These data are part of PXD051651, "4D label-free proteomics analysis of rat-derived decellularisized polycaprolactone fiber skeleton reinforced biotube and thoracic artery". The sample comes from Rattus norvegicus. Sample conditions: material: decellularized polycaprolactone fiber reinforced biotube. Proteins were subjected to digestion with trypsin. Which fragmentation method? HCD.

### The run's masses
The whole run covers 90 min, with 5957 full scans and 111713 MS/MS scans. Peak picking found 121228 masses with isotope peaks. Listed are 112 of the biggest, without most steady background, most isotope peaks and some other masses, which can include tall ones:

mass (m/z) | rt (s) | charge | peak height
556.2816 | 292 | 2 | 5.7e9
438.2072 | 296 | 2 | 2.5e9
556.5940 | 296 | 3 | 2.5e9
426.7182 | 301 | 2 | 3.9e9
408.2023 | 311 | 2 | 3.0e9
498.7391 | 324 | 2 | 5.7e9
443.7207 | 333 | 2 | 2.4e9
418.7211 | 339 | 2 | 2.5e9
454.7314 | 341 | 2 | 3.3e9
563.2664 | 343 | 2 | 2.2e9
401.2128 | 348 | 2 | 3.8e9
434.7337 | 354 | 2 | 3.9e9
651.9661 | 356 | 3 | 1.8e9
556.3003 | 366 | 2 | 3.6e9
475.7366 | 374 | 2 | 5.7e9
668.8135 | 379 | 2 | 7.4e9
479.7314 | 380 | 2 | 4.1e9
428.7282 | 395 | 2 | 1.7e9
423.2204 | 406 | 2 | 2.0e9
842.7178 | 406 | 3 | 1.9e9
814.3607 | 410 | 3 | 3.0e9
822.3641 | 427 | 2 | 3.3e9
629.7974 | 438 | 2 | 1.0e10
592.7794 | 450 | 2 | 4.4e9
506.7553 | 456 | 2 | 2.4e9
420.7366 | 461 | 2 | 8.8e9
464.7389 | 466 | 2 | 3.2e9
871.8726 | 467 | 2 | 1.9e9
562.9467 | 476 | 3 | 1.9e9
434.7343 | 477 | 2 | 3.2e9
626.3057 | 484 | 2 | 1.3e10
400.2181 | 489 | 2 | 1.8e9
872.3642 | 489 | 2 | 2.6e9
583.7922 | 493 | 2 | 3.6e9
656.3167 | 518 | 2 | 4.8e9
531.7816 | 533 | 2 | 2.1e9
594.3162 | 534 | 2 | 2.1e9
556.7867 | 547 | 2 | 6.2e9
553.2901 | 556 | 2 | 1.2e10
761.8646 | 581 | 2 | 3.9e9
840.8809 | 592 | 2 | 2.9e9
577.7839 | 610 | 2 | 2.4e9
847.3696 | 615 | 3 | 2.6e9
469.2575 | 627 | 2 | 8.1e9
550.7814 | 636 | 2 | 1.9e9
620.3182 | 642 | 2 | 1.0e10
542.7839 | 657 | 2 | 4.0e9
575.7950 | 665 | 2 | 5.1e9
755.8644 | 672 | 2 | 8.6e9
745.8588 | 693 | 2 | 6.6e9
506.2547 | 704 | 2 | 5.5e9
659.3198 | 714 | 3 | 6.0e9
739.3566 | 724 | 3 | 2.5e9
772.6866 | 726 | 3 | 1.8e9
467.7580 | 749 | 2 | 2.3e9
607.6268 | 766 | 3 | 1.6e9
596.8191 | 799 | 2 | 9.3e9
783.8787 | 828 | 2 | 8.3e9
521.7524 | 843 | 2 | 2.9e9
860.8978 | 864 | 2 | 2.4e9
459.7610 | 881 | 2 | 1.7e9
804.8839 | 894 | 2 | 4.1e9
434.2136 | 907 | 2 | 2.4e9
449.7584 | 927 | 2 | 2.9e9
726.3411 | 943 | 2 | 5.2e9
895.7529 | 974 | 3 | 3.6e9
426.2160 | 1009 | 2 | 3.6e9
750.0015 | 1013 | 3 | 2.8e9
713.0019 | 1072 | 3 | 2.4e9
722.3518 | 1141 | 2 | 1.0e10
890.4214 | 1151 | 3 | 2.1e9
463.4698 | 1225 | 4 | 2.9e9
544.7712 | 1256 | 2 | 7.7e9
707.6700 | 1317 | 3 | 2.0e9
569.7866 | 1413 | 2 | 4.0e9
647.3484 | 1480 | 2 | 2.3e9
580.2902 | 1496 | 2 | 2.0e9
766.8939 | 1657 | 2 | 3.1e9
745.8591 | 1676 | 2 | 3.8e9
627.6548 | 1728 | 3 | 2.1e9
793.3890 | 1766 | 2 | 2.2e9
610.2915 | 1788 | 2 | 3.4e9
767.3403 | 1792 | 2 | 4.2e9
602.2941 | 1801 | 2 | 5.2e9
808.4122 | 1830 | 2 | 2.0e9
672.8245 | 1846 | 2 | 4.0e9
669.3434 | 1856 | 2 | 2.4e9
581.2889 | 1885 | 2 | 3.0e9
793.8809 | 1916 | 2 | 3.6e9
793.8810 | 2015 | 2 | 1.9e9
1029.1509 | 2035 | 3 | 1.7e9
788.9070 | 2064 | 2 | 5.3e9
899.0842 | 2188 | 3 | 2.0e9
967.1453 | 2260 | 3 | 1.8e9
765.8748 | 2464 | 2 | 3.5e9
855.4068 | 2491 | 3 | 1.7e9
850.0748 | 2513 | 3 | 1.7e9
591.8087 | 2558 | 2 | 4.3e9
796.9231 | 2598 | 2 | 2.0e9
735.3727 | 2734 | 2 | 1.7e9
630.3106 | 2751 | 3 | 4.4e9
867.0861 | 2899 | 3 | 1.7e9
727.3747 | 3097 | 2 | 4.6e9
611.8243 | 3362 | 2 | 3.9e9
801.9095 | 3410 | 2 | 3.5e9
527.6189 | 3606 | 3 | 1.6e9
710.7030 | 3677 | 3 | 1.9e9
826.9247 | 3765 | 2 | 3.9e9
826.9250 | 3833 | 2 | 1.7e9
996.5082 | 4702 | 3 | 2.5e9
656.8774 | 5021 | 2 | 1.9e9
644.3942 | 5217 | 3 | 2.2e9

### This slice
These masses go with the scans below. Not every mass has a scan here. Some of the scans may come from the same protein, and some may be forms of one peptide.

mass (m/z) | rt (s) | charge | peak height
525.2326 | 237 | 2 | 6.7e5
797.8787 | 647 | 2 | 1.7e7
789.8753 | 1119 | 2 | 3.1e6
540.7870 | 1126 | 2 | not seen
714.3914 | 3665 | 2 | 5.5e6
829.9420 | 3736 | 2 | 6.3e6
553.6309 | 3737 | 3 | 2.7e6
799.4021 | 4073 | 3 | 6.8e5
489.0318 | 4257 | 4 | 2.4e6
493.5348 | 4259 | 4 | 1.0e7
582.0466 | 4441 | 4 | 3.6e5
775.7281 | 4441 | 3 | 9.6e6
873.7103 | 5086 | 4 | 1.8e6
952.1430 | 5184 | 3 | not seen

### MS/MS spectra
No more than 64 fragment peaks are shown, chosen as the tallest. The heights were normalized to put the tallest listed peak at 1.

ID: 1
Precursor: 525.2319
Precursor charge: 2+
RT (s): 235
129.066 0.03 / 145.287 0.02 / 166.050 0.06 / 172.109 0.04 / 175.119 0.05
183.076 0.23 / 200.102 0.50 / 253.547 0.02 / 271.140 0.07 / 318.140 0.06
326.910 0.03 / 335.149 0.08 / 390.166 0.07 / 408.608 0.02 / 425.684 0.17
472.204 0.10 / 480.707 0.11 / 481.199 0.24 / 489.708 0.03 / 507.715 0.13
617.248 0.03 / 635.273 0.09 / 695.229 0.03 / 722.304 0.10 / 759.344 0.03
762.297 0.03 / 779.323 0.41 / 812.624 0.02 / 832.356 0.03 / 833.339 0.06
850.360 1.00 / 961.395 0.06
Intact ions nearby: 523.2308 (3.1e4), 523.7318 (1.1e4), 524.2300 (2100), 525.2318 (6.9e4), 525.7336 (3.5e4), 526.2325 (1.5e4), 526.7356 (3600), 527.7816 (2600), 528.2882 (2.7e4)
Ion assignments: 850.360 y7, 200.102 b2, 779.323 y6, 481.199 y8-NH3^2, 183.076 b2-NH3, 425.684 y7^2, 480.707 y8-H2O^2, 472.204 y3, 722.304 y5, 635.273 y4, 335.149 y2, 390.166 y6^2, 271.140 b3, 961.395 y8-NH3, 833.339 y7-NH3, 318.140 y4^2, 175.119 y1, 172.109 a2, 129.066 int(AG), 762.297 y6-NH3, 832.356 y7-H2O
Leading candidate: AQAGSYHC(cam)R 99%
Source protein: Sialic acid binding Ig like lectin 1 (Siglec1, A0ABK0M248)

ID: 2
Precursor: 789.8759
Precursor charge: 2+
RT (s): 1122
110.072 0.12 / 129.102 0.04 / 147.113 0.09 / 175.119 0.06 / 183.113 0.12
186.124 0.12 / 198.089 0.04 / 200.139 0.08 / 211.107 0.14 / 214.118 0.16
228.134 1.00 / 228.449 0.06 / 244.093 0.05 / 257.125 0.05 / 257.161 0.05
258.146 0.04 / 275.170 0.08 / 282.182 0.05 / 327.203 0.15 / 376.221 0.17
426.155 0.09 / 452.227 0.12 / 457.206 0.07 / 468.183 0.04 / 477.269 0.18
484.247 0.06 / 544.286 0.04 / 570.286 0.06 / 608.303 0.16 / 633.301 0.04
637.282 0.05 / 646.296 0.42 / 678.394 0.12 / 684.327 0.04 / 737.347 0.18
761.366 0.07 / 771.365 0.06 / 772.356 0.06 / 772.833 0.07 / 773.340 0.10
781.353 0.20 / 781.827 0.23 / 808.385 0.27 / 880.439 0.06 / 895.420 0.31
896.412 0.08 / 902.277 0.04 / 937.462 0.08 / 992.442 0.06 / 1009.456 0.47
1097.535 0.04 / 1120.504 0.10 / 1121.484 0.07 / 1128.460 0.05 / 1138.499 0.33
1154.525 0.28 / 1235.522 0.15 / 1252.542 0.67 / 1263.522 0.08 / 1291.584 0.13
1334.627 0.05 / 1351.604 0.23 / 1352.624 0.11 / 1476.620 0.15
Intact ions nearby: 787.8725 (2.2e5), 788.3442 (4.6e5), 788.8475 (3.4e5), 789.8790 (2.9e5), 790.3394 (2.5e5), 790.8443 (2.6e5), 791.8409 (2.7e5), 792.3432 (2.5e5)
Ion assignments: 228.134 b2, 1252.542 y11, 1009.456 y9, 1138.499 y10, 895.420 y8, 808.385 y7, 1351.604 y12, 781.353 precursor-NH3^2, 477.269 y4, 737.347 y6, 376.221 y3, 214.118 int(NV), 608.303 y5, 327.203 b3, 1235.522 y11-NH3, 211.107 b2-NH3, 186.124 int(NV-CO), 1120.504 y10-H2O, 147.113 y1, 200.139 a2, 275.170 y2, 1121.484 y10-NH3, 457.206 int(NVNE), 570.286 b5, 992.442 y9-NH3, 771.365 b7, 244.093 int(NE), 257.161 y2-H2O, 129.102 y1-H2O, 684.327 b6, 258.146 y2-NH3
Leading candidate: LNVNENSAEMTTQK 99%
Source protein: Sialic acid binding Ig like lectin 1 (Siglec1, A0ABK0M248)

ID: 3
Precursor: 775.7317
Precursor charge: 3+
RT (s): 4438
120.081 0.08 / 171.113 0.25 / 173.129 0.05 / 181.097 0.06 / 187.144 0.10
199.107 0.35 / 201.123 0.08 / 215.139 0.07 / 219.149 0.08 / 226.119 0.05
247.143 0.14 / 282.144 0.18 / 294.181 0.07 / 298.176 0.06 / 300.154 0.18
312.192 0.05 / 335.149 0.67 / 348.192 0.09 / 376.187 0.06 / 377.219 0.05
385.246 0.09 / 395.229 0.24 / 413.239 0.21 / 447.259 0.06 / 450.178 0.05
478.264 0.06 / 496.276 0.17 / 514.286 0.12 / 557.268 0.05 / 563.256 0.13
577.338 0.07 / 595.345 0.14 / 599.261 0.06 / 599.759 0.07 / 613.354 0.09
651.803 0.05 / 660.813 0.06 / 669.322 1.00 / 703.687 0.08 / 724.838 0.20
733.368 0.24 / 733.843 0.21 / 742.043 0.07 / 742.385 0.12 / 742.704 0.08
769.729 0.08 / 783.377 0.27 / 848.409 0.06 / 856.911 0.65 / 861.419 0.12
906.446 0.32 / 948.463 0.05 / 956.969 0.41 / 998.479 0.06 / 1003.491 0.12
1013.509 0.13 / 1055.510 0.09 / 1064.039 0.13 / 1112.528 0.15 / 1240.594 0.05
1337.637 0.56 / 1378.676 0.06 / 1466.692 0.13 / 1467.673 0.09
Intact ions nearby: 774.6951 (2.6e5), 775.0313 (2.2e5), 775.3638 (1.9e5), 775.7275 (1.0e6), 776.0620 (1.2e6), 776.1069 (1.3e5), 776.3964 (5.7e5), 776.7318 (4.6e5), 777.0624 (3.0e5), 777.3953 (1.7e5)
Ion assignments: 669.322 y12^2, 335.149 y2, 856.911 y15^2, 1337.637 y12, 956.969 y17^2, 199.107 b2, 906.446 y16^2, 783.377 y14^2, 171.113 a2, 395.229 b4-H2O, 733.368 y6, 733.843 y13^2, 413.239 b4, 724.838 y13-H2O^2, 282.144 b3-H2O, 300.154 b3, 496.276 b5-H2O, 1112.528 y10, 595.345 b6-H2O, 247.143 int(VF), 1013.509 y18^2, 1064.039 y19^2, 563.256 y4, 1466.692 y13, 861.419 y7, 514.286 b5, 187.144 int(TL-CO), 348.192 int(TVF), 385.246 a4, 1055.510 y9, 613.354 b6, 769.729 precursor-H2O^3, 219.149 int(VF-CO), 120.081 immonium F, 201.123 int(TV), 294.181 int(PTL-H2O), 742.043 y20^3, 215.139 int(TL), 447.259 int(TVFV), 376.187 int(FVE), 998.479 y8, 848.409 y15-NH3^2, 181.097 b2-H2O, 660.813 y12-NH3^2, 948.463 y17-NH3^2, 450.178 y3, 226.119 int(PQ), 1240.594 y11, 173.129 int(TV-CO), 312.192 int(PTL)
Leading candidate: TPTLTVFVEPQGGHQGILDC(cam)R 90%
Source protein: Sialic acid binding Ig like lectin 1 (Siglec1, A0ABK0M248)

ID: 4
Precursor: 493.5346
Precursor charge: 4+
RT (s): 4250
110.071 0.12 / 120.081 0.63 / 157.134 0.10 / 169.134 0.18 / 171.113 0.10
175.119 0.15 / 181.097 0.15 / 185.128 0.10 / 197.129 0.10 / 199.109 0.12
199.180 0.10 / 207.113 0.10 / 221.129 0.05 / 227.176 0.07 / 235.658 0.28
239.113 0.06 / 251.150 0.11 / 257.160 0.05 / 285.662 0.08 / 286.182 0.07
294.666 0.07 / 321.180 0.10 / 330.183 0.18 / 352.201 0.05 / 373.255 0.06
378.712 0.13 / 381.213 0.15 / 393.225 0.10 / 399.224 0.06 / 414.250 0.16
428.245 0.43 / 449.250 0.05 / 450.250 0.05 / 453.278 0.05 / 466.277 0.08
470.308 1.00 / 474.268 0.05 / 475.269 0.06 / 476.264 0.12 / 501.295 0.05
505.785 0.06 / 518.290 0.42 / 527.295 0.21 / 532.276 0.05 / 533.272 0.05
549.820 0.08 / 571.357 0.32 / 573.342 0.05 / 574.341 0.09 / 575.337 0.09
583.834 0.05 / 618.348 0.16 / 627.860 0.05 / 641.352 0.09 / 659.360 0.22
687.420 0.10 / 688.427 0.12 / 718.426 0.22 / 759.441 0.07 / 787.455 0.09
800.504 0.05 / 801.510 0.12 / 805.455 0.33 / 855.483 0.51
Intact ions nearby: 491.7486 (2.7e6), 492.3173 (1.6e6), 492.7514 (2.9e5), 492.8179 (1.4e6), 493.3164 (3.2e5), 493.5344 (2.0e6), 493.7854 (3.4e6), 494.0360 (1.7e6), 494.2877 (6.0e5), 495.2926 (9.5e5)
Ion assignments: 470.308 y4, 120.081 immonium F, 855.483 b8, 428.245 b8^2, 518.290 b10-H2O^2, 805.455 y7, 571.357 y5, 235.658 y4^2, 659.360 b6, 718.426 y6, 527.295 b10^2, 330.183 b6^2, 169.134 int(PV-CO), 618.348 b12-H2O^2, 175.119 y1, 181.097 int(PT-H2O), 378.712 b7^2, 110.071 immonium H, 199.109 int(PT), 251.150 b2, 321.180 b6-H2O^2, 171.113 int(PT-CO), 199.180 int(LL-CO), 197.129 int(PV), 787.455 y7-H2O, 641.352 b6-H2O, 285.662 b5-H2O^2, 549.820 y10-H2O^2, 294.666 b5^2, 286.182 y5^2, 227.176 int(LL), 399.224 int(PTLS), 373.255 y3, 501.295 b4, 453.278 y4-NH3, 583.834 b11^2, 257.160 y2-NH3
Leading candidate: HLLHSAPVPTLSFTPVVR 99%
Source protein: Sialic acid binding Ig like lectin 1 (Siglec1, A0ABK0M248)

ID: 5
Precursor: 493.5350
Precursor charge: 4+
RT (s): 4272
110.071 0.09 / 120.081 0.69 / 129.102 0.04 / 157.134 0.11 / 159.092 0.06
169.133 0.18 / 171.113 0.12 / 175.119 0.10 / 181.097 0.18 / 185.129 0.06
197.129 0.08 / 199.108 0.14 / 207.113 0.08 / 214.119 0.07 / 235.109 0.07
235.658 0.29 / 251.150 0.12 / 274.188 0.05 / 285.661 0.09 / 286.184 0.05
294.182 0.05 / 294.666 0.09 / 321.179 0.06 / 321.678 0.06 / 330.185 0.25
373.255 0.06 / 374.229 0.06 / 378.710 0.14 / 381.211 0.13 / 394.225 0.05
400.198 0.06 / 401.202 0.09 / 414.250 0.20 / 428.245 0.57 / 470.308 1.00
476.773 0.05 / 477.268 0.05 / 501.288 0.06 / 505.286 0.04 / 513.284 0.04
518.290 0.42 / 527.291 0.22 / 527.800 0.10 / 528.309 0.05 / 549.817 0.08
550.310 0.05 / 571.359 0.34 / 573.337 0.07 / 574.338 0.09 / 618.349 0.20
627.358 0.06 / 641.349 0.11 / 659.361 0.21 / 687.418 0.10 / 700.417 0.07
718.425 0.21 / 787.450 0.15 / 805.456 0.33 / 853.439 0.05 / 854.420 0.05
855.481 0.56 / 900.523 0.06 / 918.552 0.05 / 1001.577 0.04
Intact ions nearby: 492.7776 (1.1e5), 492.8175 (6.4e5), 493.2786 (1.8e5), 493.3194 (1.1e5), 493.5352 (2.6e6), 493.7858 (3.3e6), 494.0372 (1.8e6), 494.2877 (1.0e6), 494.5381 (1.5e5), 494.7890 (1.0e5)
Same precursor as scan 4 and at about the same time. Recurring here: scan 4's y1, y3, y4, y4^2, y5, y5^2, y6 and y7.
Ion assignments: 470.308 y4, 120.081 immonium F, 428.245 b8^2, 855.481 b8, 518.290 b10-H2O^2, 571.359 y5, 805.456 y7, 235.658 y4^2, 330.185 b6^2, 527.291 b10^2, 718.425 y6, 659.361 b6, 618.349 b12-H2O^2, 169.133 int(PV-CO), 181.097 int(PT-H2O), 787.450 y7-H2O, 378.710 b7^2, 199.108 int(PT), 171.113 int(PT-CO), 251.150 b2, 641.349 b6-H2O, 175.119 y1, 110.071 immonium H, 285.661 b5-H2O^2, 574.338 y16^3, 294.666 b5^2, 197.129 int(PV), 549.817 y10-H2O^2, 207.113 int(SF-CO), 235.109 int(SF), 700.417 y6-H2O, 501.288 b4, 373.255 y3, 900.523 y8-H2O, 321.179 b6-H2O^2, 627.358 b12^2, 394.225 y7-H2O^2, 286.184 y5^2, 918.552 y8, 274.188 y2, 476.773 b9^2, 294.182 int(PVP), 550.310 y10-NH3^2, 1001.577 y9-H2O
Leading candidate: HLLHSAPVPTLSFTPVVR 99%
Source protein: Sialic acid binding Ig like lectin 1 (Siglec1, A0ABK0M248)

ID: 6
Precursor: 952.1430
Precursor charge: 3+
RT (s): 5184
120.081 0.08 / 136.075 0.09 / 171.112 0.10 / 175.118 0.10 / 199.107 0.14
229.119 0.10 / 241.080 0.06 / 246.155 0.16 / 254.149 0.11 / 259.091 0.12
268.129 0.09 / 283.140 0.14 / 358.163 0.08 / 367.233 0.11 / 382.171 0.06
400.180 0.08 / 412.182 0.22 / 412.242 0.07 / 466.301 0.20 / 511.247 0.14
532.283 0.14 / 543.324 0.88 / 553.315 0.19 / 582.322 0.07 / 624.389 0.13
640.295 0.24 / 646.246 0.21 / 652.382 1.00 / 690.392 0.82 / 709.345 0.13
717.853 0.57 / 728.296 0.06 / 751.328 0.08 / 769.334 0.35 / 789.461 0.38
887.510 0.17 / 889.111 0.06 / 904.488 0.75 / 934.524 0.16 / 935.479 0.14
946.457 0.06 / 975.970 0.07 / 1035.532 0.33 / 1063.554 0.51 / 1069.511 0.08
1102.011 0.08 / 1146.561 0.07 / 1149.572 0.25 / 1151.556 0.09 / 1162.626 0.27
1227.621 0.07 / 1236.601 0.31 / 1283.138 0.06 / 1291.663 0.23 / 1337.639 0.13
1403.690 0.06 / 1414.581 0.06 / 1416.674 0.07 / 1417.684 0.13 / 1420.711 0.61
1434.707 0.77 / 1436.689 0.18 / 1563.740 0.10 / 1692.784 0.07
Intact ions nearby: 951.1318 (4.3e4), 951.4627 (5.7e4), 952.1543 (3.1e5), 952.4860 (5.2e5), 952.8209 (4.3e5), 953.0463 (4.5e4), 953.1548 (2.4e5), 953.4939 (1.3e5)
Ion assignments: 652.382 b6, 543.324 y5, 690.392 y6, 1434.707 y13, 904.488 y8, 1420.711 b13, 717.853 y13^2, 1063.554 b10, 789.461 y7, 1035.532 y9, 1236.601 y11, 1162.626 b11, 1149.572 y10, 640.295 int(PGQEVE), 1291.663 b12, 412.182 int(PGQE), 646.246 int(PTSNMD), 466.301 int(PGVIV), 553.315 b5, 934.524 b9, 246.155 y2, 199.107 int(PT), 511.247 int(PGQEV), 283.140 int(PGQ), 624.389 a6, 1337.639 y12, 1417.684 y13-NH3, 709.345 y13-NH3^2, 259.091 int(EE), 254.149 int(PGV), 367.233 int(PGVI), 1563.740 y14, 175.118 y1, 229.119 int(EV), 171.112 int(VA), 1151.556 y21^2, 358.163 int(EVE), 400.180 int(PTSN), 120.081 immonium F, 1102.011 y20^2, 1692.784 y15, 1416.674 y13-H2O, 946.457 precursor-NH3^3, 1403.690 b13-NH3, 241.080 int(EE-H2O)
Leading candidate: WPGVIVPGQEVEEPTSNMDVFPTVAR 95%
Source protein: Steryl-sulfatase (Sts, P15589)

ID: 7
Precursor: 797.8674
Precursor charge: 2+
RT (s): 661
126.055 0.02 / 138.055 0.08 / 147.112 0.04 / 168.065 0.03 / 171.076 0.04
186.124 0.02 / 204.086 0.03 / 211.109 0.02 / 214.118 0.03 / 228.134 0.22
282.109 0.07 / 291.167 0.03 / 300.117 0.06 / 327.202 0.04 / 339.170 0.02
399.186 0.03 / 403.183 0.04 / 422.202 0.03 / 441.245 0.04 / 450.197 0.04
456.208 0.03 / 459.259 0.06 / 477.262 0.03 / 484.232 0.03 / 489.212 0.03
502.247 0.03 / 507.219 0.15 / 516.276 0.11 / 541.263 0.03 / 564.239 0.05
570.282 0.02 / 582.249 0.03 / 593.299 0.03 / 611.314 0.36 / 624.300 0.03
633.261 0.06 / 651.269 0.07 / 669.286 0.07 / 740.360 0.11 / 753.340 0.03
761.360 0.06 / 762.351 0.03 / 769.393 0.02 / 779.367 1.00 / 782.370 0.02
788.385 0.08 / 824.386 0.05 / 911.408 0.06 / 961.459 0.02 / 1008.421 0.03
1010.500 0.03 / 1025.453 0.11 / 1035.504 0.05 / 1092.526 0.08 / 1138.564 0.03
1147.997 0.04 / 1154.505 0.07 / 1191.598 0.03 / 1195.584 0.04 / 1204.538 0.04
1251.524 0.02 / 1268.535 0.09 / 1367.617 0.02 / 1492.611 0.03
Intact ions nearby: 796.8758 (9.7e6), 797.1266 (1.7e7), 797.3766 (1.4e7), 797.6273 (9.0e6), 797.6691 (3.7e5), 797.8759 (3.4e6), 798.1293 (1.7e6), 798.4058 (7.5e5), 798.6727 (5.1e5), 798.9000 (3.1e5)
Relative to scan 2, the neutral mass is about 15.98 Da heavier. Recurring here: scan 2's b2, b3, b5, y1 and y4. Shifted by that mass: that scan's y5 to 624.300, y6 to 753.340, y7 to 824.386, y8 to 911.408, y9 to 1025.453.
Ion assignments: 228.134 b2, 1025.453 y9, 1268.535 y11, 1154.505 y10, 459.259 y4-H2O, 911.408 y8, 824.386 y7, 441.245 b4, 327.202 b3, 1204.538 y11-CH4SO, 147.112 y1, 753.340 y6, 624.300 y5, 1008.421 y9-NH3, 456.208 y8^2, 477.262 y4, 1251.524 y11-NH3, 1367.617 y12, 211.109 b2-NH3, 961.459 y9-CH4SO, 570.282 b5
Leading candidate: LNVNENSAEM(ox)TTQK 90%
Source protein: Sialic acid binding Ig like lectin 1 (Siglec1, A0ABK0M248)

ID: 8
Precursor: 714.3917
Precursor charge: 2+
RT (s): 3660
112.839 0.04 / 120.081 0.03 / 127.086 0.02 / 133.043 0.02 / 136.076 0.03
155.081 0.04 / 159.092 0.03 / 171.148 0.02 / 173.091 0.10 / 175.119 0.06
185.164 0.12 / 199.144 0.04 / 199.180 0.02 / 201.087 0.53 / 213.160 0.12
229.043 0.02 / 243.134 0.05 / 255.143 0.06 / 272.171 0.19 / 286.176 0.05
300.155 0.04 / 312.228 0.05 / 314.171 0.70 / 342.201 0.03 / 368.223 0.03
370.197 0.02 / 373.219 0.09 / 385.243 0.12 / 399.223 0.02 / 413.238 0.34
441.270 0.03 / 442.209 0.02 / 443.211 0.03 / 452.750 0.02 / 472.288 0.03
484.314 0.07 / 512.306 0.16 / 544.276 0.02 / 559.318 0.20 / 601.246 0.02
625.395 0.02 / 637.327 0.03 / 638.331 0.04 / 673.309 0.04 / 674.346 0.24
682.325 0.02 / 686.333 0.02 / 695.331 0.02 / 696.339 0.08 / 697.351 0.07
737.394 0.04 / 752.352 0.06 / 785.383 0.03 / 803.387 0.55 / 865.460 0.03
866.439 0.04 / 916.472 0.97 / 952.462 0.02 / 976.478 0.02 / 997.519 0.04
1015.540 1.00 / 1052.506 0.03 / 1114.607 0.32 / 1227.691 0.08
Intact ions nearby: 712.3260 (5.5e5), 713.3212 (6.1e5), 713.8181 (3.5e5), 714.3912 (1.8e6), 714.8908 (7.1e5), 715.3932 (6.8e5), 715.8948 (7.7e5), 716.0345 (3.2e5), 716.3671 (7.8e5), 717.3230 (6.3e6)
Ion assignments: 1015.540 y9, 916.472 y8, 314.171 b3, 803.387 y7, 201.087 b2, 413.238 b4, 1114.607 y10, 674.346 y6, 559.318 y5, 272.171 y2, 512.306 b5, 185.164 int(LV-CO), 385.243 a4, 213.160 int(LV), 173.091 a2, 373.219 y3, 1227.691 y11, 484.314 a5, 255.143 y2-NH3, 175.119 y1, 243.134 int(EL), 286.176 a3, 312.228 int(LVV), 199.144 int(VV), 472.288 y4, 342.201 int(ELV), 785.383 y7-H2O, 441.270 int(ELVV), 625.395 b6, 171.148 int(VV-CO)
Leading candidate: AELVVIEDSVTPR 99%
Source protein: Paralemmin-1 (Palm, Q920Q0)

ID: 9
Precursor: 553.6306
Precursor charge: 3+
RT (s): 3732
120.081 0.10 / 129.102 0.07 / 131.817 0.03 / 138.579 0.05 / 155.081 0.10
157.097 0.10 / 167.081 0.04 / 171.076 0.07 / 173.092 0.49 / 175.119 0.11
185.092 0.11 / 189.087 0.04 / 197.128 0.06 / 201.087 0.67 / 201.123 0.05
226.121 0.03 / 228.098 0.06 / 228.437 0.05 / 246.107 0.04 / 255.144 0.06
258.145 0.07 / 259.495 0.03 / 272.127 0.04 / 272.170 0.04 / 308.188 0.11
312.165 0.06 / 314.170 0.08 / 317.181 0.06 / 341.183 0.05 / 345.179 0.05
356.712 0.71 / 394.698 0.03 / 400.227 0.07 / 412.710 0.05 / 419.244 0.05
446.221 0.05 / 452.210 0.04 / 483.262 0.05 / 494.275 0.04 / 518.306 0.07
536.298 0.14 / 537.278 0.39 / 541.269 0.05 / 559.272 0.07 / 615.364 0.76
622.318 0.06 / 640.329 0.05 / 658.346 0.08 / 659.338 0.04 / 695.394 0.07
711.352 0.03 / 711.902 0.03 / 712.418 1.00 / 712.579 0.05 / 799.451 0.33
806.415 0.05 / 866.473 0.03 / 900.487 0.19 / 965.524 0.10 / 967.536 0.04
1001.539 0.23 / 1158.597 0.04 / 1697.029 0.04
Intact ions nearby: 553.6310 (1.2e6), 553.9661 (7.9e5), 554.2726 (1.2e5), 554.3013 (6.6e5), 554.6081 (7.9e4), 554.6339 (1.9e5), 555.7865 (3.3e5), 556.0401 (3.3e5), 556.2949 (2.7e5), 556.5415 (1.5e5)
Ion assignments: 712.418 y6, 615.364 y5, 356.712 y6^2, 201.087 b2, 173.092 a2, 799.451 y7, 1001.539 y9, 900.487 y8, 175.119 y1, 185.092 int(SP), 308.188 y5^2, 157.097 int(GV), 314.170 b3, 658.346 b7, 258.145 int(TGV), 518.306 y4, 129.102 int(GV-CO), 171.076 int(ST-H2O), 559.272 b6, 695.394 y6-NH3, 400.227 y7^2, 197.128 int(PV), 228.098 int(STG-H2O), 541.269 b6-H2O, 345.179 int(STGV), 640.329 b7-H2O, 419.244 y3, 201.123 int(LS), 246.107 int(STG), 167.081 int(SP-H2O), 189.087 int(ST)
Leading candidate: AELSTGVTTSPPVMLR 99%
Source protein: Sialic acid binding Ig like lectin 1 (Siglec1, A0ABK0M248)

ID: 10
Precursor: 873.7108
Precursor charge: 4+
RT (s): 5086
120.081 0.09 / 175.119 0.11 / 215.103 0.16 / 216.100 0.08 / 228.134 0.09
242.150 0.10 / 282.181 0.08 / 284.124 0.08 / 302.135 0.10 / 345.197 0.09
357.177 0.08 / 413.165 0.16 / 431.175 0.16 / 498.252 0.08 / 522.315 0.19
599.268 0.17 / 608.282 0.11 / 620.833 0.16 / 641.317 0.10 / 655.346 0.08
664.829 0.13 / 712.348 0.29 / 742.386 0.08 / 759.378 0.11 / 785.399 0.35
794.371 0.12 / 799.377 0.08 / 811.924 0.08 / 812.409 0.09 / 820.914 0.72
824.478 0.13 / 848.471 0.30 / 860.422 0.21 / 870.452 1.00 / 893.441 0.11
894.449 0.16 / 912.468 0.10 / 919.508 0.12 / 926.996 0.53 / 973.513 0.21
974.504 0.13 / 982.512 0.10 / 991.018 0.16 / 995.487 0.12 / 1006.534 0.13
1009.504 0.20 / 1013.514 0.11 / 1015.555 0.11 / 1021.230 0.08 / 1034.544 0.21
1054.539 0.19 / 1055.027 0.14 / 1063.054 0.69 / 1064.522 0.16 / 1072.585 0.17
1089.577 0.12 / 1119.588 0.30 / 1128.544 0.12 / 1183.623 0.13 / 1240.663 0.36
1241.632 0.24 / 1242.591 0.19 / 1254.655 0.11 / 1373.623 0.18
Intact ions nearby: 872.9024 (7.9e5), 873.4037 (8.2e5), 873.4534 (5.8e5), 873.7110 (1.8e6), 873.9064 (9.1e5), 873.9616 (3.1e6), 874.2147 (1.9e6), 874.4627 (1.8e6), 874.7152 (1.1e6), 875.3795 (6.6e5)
Ion assignments: 870.452 y16^2, 820.914 y15^2, 1063.054 y20^2, 926.996 y17^2, 1240.663 y11, 785.399 y14^2, 1119.588 y21^2, 848.471 y7, 712.348 b7, 1034.544 y19^2, 1054.539 y20-NH3^2, 522.315 y4, 431.175 b4, 894.449 b9-H2O, 413.165 b4-H2O, 215.103 b2, 991.018 y18^2, 620.833 y11^2, 1006.534 y9, 1183.623 y22^2, 995.487 b10-H2O, 919.508 y8, 175.119 y1, 1254.655 b12, 1013.514 b10, 912.468 b9, 242.150 int(LQ), 641.317 b6, 302.135 b3, 982.512 y18-NH3^2, 812.409 y15-NH3^2, 216.100 int(SQ), 811.924 y15-H2O^2, 284.124 b3-H2O, 282.181 int(PLA), 1021.230 y29^3, 357.177 int(SAPT), 799.377 b8
Leading candidate: VDSEPLASLTLQLGSQLVASNQPHSAPTQPHIR 99%
Source protein: Sialic acid binding Ig like lectin 1 (Siglec1, A0ABK0M248)

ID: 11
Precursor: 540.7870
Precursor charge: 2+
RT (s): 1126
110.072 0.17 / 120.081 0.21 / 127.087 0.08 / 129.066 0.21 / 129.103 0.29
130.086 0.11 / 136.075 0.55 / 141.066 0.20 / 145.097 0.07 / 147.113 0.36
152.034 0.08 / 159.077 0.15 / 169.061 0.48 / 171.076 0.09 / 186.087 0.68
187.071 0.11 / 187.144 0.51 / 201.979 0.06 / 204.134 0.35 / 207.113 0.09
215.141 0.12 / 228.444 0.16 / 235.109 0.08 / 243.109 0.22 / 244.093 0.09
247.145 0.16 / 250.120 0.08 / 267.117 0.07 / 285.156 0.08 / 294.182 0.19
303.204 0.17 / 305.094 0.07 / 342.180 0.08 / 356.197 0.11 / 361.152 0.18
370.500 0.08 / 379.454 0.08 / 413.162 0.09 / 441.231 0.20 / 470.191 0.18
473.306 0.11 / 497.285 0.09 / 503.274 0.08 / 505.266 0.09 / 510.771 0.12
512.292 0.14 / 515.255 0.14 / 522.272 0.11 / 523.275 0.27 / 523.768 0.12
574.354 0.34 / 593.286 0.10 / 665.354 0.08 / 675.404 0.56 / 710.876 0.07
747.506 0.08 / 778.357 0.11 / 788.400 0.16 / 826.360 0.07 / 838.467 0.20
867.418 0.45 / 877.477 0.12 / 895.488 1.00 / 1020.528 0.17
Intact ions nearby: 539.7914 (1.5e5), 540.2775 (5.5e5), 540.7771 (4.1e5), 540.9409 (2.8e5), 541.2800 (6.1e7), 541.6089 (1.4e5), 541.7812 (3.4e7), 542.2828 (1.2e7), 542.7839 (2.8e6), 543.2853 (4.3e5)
Ion assignments: 895.488 y9, 186.087 b2, 675.404 y7, 136.075 immonium Y, 169.061 b2-NH3, 147.113 y1, 204.134 y2, 574.354 y6, 129.103 y1-H2O, 243.109 b3, 838.467 y8, 141.066 int(TG-H2O), 303.204 y3, 159.077 int(TG), 877.477 y9-H2O, 473.306 y5, 130.086 y1-NH3, 503.274 y10-H2O^2
Leading candidate: GQGYTTGLVGK 99%
Source protein: Steryl-sulfatase (Sts, P15589)

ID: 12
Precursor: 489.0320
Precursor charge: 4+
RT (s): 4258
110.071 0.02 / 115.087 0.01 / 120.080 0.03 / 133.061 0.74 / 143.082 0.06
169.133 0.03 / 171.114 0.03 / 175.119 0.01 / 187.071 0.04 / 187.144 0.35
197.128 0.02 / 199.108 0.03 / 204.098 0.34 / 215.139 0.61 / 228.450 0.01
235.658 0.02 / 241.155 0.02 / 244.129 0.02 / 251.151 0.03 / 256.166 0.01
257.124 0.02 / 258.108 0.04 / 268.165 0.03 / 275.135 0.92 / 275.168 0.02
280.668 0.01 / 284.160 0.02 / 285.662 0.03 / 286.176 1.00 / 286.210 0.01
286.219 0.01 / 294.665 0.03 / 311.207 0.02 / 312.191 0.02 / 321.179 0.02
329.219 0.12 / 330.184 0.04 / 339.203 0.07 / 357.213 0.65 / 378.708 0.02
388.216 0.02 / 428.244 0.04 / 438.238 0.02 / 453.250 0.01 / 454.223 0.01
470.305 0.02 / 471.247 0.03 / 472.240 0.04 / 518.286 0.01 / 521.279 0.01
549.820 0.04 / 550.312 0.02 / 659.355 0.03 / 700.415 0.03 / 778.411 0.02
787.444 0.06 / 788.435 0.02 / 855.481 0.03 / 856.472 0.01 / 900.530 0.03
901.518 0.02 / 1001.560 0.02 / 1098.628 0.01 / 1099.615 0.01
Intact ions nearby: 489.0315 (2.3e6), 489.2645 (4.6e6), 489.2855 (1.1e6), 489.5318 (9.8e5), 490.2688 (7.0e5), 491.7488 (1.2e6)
Ion assignments: 787.444 y7, 428.244 b8^2, 549.820 y10^2, 330.184 b6^2, 120.080 immonium F, 251.151 b2, 700.415 y6, 659.355 b6, 855.481 b8, 900.530 y8, 285.662 b5-H2O^2, 294.665 b5^2, 378.708 b7^2, 470.305 y4, 110.071 immonium H, 1001.560 y9, 321.179 b6-H2O^2, 235.658 y4^2, 518.286 b10-H2O^2, 1098.628 y10, 175.119 y1
Leading candidate: HLLHSAPVPTLSFT(-h2o)PVVR 30%; or HLLHSAPVPTLS(-h2o)FTPVVR 5%; or none of these 65%
The fragments leave the site open.
Source protein: Sialic acid binding Ig like lectin 1 (Siglec1, A0ABK0M248), if the peptide is right

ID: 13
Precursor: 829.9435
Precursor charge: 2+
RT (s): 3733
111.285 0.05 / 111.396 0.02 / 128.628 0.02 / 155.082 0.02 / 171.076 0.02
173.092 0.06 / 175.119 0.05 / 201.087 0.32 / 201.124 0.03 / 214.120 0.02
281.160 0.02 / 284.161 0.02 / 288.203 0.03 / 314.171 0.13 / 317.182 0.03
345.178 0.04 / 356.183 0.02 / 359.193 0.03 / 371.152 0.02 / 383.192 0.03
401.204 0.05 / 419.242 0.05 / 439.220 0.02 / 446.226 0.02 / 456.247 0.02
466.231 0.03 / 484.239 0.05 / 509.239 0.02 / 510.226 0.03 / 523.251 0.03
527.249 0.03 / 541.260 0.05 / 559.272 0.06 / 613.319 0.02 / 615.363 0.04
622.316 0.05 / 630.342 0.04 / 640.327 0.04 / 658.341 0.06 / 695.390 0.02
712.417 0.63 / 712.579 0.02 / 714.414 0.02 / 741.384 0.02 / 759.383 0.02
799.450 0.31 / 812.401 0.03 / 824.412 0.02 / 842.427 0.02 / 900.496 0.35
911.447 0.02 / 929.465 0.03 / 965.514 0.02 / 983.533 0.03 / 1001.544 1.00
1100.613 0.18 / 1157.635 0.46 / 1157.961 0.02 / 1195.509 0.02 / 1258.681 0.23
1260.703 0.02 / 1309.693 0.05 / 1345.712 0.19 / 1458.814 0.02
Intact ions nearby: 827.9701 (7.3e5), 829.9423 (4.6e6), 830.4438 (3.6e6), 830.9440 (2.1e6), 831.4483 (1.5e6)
The same neutral mass as scan 9, in a different charge state and at about the same time. Shared peaks include that scan's b7, y1, y3, y5, y6, y7, y8 and y9.
Ion assignments: 1001.544 y9, 712.417 y6, 1157.635 y11, 900.496 y8, 201.087 b2, 799.450 y7, 1258.681 y12, 1345.712 y13, 1100.613 y10, 314.171 b3, 173.092 a2, 559.272 b6, 658.341 b7, 401.204 b4, 175.119 y1, 541.260 b6-H2O, 419.242 y3, 484.239 b5-H2O, 345.178 int(STGV), 640.327 b7-H2O, 615.363 y5, 630.342 a7, 201.124 int(LS), 383.192 b4-H2O, 288.203 y2, 983.533 y9-H2O, 929.465 b10-H2O, 359.193 int(LSTG), 741.384 b8-H2O, 695.390 y6-NH3, 759.383 b8, 842.427 b9-H2O
Leading candidate: AELSTGVTTSPPVMLR 99%
Source protein: Sialic acid binding Ig like lectin 1 (Siglec1, A0ABK0M248)

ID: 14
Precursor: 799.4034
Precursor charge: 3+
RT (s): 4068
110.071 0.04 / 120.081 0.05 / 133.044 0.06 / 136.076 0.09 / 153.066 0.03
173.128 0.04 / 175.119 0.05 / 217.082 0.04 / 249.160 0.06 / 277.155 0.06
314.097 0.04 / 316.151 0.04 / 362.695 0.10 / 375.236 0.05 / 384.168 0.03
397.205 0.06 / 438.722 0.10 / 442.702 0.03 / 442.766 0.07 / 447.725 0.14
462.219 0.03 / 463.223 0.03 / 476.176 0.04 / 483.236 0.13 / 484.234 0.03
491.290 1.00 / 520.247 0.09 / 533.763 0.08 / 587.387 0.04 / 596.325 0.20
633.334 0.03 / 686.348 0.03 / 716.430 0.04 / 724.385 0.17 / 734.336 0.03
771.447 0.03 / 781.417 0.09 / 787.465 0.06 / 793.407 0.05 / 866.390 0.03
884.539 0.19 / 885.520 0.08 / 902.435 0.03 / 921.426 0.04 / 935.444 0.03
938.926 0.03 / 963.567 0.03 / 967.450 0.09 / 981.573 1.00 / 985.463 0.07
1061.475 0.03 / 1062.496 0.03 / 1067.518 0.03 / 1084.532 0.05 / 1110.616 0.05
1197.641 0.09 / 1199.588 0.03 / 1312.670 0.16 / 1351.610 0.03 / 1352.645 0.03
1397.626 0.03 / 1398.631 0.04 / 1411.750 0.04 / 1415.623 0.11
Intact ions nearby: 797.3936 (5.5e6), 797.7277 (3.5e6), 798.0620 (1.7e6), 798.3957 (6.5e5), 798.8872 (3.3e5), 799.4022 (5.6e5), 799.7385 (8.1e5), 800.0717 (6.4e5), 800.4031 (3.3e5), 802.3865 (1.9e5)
Ion assignments: 981.573 y9, 491.290 y9^2, 596.325 b5, 724.385 b6, 1312.670 y12, 483.236 b4, 1415.623 b12, 362.695 b6^2, 967.450 b8-H2O, 1197.641 y11, 533.763 b9-H2O^2, 985.463 b8, 442.766 y8^2, 133.044 immonium C(cam), 787.465 y7, 1110.616 y10, 375.236 y3, 793.407 precursor-H2O^3, 1084.532 b9, 175.119 y1, 716.430 y6, 217.082 int(SE), 1411.750 y13, 1398.631 b12-H2O isotope, 587.387 y5, 316.151 int(TVD), 110.071 immonium H, 1397.626 b12-H2O, 866.390 b7-H2O, 484.234 b8-H2O^2, 963.567 y9-H2O, 1067.518 b9-NH3, 384.168 b3, 442.702 b7^2
Leading candidate: HM(ox)VVIQC(cam)TVDSEPPAELVLSR 99%
Source protein: Sialic acid binding Ig like lectin 1 (Siglec1, A0ABK0M248)

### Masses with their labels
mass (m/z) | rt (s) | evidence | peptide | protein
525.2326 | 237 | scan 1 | AQAGSYHC(cam)R | Siglec1
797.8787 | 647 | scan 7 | LNVNENSAEM(ox)TTQK | Siglec1
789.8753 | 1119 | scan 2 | LNVNENSAEMTTQK | Siglec1
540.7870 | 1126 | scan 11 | GQGYTTGLVGK | Sts
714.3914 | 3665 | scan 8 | AELVVIEDSVTPR | Palm
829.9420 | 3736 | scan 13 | AELSTGVTTSPPVMLR | Siglec1
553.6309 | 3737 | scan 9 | AELSTGVTTSPPVMLR | Siglec1
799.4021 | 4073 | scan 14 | HM(ox)VVIQC(cam)TVDSEPPAELVLSR | Siglec1
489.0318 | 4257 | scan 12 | HLLHSAPVPTLSFT(-h2o)PVVR (only a guess) | Siglec1, if the peptide is right
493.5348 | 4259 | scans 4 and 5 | HLLHSAPVPTLSFTPVVR | Siglec1
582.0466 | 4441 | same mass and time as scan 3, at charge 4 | TPTLTVFVEPQGGHQGILDC(cam)R | Siglec1
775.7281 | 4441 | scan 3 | TPTLTVFVEPQGGHQGILDC(cam)R | Siglec1
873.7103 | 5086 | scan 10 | VDSEPLASLTLQLGSQLVASNQPHSAPTQPHIR | Siglec1
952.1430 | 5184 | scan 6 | WPGVIVPGQEVEEPTSNMDVFPTVAR | Sts

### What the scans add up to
- Scans 1, 2, 3, 4, 5, 7, 9, 10, 13 and 14: 7 peptides of Sialic acid binding Ig like lectin 1 (Siglec1, A0ABK0M248). These scans cover residues 1357-1377, 1484-1526, 1533-1586 and 1671-1684 of its 1700 residues. Scan 12 may belong here too.
- Scans 6 and 11: 2 peptides of Steryl-sulfatase (Sts, P15589). These scans cover residues 123-133 and 383-408 of its 577 residues.